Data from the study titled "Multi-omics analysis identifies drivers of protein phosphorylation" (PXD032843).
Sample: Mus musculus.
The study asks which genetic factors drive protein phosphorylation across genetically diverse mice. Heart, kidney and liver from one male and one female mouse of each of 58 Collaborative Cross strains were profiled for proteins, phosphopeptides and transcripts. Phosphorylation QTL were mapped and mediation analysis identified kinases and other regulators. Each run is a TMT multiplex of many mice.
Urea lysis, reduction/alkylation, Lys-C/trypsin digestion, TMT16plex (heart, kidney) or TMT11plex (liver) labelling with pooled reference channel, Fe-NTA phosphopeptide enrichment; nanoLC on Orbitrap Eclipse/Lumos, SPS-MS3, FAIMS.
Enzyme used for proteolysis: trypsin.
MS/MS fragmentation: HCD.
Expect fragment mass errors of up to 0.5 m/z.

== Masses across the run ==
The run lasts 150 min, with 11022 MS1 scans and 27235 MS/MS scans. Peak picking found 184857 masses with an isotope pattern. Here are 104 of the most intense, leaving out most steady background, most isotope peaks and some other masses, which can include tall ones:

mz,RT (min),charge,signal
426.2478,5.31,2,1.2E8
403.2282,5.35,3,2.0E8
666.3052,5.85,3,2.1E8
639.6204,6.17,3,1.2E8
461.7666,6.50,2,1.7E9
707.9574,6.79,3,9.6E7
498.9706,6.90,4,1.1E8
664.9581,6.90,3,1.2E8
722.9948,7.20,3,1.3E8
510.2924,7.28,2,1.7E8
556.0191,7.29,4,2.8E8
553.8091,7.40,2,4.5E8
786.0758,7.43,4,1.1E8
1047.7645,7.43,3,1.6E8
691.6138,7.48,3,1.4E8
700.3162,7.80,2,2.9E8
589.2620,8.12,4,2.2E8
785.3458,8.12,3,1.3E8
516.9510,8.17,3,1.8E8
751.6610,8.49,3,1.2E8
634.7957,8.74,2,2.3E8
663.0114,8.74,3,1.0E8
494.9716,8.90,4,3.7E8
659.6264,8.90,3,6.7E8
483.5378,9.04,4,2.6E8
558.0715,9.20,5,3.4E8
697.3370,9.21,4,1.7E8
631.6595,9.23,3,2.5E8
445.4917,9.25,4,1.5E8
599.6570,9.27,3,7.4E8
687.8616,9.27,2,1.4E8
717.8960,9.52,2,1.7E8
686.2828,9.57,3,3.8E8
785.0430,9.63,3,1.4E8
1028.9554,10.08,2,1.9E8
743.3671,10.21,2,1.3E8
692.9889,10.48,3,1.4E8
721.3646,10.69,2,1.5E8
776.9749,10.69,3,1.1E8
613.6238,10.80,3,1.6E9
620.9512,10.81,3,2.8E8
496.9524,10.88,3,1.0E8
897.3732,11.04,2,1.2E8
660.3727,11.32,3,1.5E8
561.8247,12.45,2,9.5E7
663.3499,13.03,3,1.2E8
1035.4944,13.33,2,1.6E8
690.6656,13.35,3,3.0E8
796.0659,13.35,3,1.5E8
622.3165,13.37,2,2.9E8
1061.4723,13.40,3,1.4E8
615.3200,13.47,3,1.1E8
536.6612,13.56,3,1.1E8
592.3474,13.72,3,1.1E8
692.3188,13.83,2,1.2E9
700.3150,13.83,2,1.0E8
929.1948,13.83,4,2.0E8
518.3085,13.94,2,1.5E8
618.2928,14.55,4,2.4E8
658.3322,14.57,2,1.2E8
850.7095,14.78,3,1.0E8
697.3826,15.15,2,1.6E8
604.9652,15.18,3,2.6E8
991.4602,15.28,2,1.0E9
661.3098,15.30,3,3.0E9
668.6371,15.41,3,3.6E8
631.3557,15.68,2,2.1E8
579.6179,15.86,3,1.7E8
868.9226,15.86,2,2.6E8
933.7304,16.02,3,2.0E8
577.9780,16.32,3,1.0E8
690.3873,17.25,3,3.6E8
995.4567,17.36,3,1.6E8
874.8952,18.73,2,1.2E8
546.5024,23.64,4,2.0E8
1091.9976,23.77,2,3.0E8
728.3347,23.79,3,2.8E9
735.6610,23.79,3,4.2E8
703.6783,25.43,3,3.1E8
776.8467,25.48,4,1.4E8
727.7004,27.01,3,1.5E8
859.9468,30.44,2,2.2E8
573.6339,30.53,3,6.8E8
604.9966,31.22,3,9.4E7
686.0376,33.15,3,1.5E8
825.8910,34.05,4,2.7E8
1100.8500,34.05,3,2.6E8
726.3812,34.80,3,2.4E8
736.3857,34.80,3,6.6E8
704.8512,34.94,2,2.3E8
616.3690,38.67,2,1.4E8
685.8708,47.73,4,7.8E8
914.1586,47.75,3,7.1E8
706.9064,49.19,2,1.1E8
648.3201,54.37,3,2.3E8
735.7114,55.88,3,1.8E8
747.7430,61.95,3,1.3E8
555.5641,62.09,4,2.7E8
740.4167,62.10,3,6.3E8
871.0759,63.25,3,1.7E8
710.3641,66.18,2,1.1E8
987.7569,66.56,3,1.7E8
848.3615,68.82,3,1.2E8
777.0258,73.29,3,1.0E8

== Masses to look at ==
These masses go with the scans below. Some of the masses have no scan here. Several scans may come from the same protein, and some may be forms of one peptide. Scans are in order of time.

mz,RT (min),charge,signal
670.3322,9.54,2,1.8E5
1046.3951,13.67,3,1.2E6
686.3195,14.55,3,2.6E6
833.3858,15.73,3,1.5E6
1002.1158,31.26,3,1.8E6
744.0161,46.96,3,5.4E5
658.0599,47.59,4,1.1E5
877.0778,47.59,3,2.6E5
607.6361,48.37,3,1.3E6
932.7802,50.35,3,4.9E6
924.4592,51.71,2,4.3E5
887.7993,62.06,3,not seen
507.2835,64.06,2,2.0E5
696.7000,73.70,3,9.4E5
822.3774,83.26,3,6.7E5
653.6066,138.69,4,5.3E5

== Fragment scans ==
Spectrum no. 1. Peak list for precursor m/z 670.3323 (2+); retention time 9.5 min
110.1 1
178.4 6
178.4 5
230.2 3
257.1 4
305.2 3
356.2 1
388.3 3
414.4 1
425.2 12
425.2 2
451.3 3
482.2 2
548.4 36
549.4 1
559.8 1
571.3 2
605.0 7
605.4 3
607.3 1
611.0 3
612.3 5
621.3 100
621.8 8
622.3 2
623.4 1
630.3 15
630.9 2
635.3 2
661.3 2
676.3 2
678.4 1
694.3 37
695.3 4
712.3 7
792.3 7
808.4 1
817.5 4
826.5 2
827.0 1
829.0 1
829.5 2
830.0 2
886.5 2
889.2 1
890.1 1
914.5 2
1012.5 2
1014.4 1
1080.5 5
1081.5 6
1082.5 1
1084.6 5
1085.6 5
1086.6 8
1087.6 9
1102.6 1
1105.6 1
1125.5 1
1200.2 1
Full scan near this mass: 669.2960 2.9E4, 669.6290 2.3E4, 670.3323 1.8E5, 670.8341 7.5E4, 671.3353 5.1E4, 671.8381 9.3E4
Peaks accounted for: -
Best match: no reliable match

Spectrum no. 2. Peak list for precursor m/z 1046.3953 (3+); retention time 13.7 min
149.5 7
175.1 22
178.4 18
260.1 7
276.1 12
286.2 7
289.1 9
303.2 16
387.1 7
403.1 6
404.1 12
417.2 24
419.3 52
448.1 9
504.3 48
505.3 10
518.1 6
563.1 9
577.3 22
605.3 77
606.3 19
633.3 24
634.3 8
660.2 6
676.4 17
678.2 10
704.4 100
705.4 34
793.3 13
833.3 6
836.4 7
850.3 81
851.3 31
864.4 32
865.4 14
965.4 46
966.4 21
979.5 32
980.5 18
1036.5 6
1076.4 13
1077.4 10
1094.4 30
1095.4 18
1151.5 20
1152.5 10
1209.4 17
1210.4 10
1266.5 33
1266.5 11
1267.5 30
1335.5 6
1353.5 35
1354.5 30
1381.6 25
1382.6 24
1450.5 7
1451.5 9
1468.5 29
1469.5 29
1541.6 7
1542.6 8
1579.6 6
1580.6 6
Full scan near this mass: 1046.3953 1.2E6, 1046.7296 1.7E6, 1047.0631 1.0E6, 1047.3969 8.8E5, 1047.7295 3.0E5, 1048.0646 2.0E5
Peaks accounted for: -
Best match: unknown

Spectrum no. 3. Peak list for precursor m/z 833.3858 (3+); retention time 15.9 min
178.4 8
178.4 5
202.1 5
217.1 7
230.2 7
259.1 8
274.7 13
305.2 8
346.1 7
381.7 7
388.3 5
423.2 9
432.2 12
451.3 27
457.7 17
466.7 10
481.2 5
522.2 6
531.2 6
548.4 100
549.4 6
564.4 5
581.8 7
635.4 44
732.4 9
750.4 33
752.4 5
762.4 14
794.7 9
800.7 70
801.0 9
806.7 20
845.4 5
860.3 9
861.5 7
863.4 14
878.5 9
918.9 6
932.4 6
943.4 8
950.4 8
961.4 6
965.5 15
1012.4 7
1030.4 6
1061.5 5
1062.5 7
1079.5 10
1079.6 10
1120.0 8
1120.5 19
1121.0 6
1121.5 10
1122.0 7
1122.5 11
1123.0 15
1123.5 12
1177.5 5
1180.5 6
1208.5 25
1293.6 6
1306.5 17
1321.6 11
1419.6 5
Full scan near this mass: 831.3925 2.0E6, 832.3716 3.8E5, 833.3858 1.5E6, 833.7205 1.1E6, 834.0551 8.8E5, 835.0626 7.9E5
Peaks accounted for: -
Best match: unidentified

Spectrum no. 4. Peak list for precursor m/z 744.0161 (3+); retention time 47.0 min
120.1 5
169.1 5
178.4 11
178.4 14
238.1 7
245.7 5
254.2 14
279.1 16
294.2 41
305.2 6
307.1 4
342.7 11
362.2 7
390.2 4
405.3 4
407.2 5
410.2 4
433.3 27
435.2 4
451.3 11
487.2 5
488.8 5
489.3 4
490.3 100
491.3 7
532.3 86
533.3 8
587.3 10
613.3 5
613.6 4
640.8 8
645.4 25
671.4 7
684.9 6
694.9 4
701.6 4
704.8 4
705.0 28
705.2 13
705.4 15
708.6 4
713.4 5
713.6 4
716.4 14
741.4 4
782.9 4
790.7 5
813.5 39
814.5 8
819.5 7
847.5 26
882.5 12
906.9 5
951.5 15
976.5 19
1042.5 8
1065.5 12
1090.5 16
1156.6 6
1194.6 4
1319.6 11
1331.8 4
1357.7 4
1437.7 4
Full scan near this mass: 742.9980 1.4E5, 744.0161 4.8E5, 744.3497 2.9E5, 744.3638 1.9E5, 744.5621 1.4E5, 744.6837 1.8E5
Peaks accounted for: -
Best match: unknown

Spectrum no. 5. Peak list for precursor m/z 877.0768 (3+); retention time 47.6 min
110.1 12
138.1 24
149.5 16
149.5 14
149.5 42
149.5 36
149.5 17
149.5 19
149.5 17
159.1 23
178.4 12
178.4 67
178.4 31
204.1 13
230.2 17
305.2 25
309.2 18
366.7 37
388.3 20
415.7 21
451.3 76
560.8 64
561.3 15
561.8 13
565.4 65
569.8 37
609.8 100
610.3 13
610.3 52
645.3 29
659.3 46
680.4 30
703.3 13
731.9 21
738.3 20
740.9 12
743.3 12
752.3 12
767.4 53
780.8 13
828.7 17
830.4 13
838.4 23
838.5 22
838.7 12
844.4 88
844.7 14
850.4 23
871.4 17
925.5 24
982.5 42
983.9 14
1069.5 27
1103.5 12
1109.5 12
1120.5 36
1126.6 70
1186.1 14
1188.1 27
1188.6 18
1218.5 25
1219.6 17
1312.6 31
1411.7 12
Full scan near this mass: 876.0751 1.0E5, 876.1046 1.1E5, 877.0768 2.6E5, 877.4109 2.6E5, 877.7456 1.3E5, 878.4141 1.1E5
Peaks accounted for:
  451.3 y1
  565.4 y2
  830.4 b4
  415.7 b4 2+
  1103.5 b6
  1218.5 b7
  609.8 b7 2+
  659.3 b8 2+
  752.3 b9 2+
  780.8 b10 2+
  309.2 b3-H3PO4 2+
  366.7 b4-H3PO4 2+
  1120.5 b7-H3PO4
  560.8 b7-H3PO4 2+
  703.3 b9-H3PO4 2+
  743.3 b9-H2O 2+
  731.9 b10-H3PO4 2+
  983.9 b16-H3PO4 2+
  844.4 precursor-H3PO4 3+
  159.1 imm W
Best match: (tmtpro)-RS(ph)SDSWDVWGSGSASNNK(tmtpro) via the M+1 peak
P(correct): 85%
Lower-ranked matches: something unlisted 15%
From: ADP-ribosylation factor GTPase-activating protein 1 (Arfgap1, Q9EPJ9)

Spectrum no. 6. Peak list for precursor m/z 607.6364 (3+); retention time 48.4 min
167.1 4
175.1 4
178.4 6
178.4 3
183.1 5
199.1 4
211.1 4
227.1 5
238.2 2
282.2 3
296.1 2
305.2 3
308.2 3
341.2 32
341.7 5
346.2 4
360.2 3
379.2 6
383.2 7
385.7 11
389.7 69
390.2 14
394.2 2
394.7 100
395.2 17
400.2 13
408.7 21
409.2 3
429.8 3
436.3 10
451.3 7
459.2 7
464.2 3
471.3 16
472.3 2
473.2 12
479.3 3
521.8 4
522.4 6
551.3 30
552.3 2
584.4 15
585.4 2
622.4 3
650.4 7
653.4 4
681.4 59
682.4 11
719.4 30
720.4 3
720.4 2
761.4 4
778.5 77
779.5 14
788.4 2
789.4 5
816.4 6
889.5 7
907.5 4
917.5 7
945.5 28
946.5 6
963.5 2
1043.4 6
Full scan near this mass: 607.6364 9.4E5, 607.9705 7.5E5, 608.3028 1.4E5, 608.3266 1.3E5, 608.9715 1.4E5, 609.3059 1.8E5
Peaks accounted for:
  175.1 y1
  400.2 y3
  471.3 y4
  584.4 y5
  681.4 y6
  341.2 y6 2+
  778.5 y7
  389.7 y7 2+
  907.5 y8
  436.3 b1
  551.3 b2
  650.4 b3
  1043.4 b6
  383.2 y3-NH3
  761.4 y7-NH3
  889.5 y8-H2O
  719.4 b4-H3PO4
  816.4 b5-H3PO4
  408.7 b5-H3PO4 2+
  945.5 b6-H3PO4
  473.2 b6-H3PO4 2+
  521.8 b7-H3PO4 2+
  622.4 a3
  472.3 y4 13C
  552.3 b2 13C
  585.4 y5 13C
  682.4 y6 13C
  720.4 b4-H3PO4 13C
  779.5 y7 13C
  946.5 b6-H3PO4 13C
Best match: (tmtpro)-MDVS(ph)PEPPLAPQR
P(correct): 90%
Lower-ranked matches: none

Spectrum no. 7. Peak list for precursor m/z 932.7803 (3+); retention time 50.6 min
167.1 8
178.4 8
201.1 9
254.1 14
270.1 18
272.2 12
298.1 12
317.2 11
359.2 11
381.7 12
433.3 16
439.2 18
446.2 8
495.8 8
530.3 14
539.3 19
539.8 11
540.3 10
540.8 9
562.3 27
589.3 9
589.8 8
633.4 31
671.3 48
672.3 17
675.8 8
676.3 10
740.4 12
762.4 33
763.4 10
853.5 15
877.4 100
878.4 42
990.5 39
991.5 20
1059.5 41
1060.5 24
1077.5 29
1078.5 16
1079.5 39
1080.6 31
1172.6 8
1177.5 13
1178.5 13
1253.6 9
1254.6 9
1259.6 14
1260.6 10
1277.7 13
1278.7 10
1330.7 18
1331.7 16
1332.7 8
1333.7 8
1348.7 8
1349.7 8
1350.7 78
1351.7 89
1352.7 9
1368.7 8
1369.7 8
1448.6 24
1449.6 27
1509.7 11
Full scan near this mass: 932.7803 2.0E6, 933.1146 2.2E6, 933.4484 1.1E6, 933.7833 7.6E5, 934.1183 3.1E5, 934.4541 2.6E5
Peaks accounted for: -
Best match: unassigned

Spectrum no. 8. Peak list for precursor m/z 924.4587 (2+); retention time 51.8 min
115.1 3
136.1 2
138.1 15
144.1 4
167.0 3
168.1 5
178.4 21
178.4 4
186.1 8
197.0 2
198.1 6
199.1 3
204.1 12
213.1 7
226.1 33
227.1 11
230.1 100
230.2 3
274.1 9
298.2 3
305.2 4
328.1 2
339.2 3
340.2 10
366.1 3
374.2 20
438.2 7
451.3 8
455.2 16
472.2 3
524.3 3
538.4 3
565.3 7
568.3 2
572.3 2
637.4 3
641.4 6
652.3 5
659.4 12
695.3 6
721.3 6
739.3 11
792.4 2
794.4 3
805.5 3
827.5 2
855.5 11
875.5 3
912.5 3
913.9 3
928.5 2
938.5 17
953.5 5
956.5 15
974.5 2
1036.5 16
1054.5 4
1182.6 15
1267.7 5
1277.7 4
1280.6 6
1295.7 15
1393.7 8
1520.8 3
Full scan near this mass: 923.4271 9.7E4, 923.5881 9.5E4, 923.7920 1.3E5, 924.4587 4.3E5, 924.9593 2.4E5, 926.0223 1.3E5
Peaks accounted for:
  186.1 y1
  455.2 y4
  568.3 y5
  472.2 b1
  1036.5 b6
  1280.6 b8
  1393.7 b9
  168.1 y1-H2O
  438.2 y4-NH3
  794.4 y7-H2O
  938.5 b6-H3PO4
  1182.6 b8-H3PO4
  1295.7 b9-H3PO4
Best match: (tmtpro)-S(ph)PLPAWMLLVVAS(ph)
P(correct): 50%
Lower-ranked matches: something unlisted 50%
From: Uncharacterized protein (Olfm1, Q3UH29), if the peptide is right

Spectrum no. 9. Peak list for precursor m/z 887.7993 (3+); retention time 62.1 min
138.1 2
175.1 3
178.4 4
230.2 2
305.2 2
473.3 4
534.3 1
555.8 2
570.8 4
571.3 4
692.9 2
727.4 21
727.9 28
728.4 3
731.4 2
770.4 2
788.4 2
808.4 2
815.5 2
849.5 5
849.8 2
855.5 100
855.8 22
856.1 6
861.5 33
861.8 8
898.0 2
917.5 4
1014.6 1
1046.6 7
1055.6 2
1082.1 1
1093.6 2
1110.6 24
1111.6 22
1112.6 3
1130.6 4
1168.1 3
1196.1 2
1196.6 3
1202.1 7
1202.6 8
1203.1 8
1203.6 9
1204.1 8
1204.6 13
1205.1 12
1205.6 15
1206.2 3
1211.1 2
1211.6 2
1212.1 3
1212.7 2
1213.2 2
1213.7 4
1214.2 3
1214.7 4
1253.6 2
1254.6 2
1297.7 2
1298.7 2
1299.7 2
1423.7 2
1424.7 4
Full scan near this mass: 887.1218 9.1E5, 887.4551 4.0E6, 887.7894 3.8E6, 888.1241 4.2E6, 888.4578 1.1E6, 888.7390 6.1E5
Peaks accounted for: -
Best match: unassigned

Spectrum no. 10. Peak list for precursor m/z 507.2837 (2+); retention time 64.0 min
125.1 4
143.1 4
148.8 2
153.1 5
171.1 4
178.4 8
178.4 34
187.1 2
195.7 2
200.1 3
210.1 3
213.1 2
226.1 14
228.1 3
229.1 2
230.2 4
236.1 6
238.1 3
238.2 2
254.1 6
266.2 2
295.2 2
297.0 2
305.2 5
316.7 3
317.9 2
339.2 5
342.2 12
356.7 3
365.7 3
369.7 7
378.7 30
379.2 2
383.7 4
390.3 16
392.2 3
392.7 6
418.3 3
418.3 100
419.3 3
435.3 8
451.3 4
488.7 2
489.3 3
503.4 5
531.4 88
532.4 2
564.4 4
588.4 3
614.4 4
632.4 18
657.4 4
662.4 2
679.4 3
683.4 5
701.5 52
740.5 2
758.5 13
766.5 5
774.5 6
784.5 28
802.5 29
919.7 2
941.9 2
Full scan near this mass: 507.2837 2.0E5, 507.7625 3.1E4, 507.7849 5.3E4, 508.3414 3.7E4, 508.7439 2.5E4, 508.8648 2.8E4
Peaks accounted for: -
Best match: no peptide assigned

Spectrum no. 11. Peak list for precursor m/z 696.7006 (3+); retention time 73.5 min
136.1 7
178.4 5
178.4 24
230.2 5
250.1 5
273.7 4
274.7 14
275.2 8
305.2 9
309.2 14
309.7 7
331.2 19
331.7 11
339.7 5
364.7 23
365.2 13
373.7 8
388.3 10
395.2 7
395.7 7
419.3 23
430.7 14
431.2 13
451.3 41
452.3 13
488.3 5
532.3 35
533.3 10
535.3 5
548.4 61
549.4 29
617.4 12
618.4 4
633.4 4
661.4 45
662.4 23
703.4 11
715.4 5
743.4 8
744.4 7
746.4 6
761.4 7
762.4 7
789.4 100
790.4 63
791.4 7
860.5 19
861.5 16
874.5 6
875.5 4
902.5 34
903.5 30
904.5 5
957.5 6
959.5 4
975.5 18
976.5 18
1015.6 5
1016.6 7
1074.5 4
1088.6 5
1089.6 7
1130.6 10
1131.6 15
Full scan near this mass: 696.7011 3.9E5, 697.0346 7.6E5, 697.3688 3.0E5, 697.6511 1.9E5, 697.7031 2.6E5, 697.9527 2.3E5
Peaks accounted for:
  451.3 y1
  548.4 y2
  274.7 y2 2+
  661.4 y3
  331.2 y3 2+
  789.4 y4
  395.2 y4 2+
  902.5 y5
  1015.6 y6
  1130.6 y7
  136.1 imm Y
  452.3 y1 13C
  549.4 y2 13C
  662.4 y3 13C
  790.4 y4 13C
Best match: (ac)-M(ox)ESEFLYDLLQLPK(tmtpro)
P(correct): 99%
Lower-ranked matches: none
From: Gamma-parvin (Parvg, Q8C2K9)

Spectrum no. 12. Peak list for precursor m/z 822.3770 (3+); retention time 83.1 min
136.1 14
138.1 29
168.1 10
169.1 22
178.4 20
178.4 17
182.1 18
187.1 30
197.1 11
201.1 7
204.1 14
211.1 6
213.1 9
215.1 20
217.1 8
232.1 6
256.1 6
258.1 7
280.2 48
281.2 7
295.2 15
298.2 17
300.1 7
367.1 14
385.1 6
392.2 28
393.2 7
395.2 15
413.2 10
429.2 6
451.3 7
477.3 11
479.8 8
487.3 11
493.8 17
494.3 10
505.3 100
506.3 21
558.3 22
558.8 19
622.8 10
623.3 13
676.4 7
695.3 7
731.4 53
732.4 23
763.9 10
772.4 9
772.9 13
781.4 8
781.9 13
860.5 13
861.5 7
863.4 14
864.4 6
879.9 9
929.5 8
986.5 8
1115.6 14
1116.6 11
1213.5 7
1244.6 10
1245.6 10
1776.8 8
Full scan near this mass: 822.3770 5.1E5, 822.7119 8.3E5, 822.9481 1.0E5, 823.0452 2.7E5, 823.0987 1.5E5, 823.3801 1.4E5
Peaks accounted for: -
Best match: unidentified

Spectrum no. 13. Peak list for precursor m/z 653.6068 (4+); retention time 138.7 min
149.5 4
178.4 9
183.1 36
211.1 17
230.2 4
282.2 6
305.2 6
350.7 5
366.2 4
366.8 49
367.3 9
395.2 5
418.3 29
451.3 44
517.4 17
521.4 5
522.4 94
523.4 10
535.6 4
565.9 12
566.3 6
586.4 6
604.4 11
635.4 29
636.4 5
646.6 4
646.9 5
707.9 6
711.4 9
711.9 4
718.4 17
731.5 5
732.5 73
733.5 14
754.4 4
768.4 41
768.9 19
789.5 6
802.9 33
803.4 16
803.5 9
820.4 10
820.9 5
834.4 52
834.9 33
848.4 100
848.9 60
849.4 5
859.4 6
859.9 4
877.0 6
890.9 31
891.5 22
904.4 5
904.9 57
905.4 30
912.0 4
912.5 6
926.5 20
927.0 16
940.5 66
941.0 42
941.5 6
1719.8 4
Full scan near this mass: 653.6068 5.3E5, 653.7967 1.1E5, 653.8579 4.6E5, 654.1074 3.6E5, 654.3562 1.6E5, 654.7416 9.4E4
Peaks accounted for: -
Best match: unknown

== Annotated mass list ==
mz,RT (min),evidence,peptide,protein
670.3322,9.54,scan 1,unlabelled,-
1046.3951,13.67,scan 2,unlabelled,-
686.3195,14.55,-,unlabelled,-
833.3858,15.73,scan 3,unlabelled,-
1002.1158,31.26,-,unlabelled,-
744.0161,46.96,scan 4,unlabelled,-
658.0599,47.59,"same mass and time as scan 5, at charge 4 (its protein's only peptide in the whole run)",(tmtpro)-RS(ph)SDSWDVWGSGSASNNK(tmtpro) via the M+1 peak,Arfgap1 (rests on one peptide)
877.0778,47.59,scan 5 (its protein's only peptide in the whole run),(tmtpro)-RS(ph)SDSWDVWGSGSASNNK(tmtpro) via the M+1 peak,Arfgap1 (rests on one peptide)
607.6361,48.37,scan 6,(tmtpro)-MDVS(ph)PEPPLAPQR,-
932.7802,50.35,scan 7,unlabelled,-
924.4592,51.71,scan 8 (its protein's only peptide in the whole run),(tmtpro)-S(ph)PLPAWMLLVVAS(ph) (uncertain),"Olfm1, if the peptide is right (rests on one peptide)"
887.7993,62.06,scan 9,unlabelled,-
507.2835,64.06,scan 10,unlabelled,-
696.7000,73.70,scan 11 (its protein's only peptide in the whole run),(ac)-M(ox)ESEFLYDLLQLPK(tmtpro),Parvg (rests on one peptide)
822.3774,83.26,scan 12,unlabelled,-
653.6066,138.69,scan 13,unlabelled,-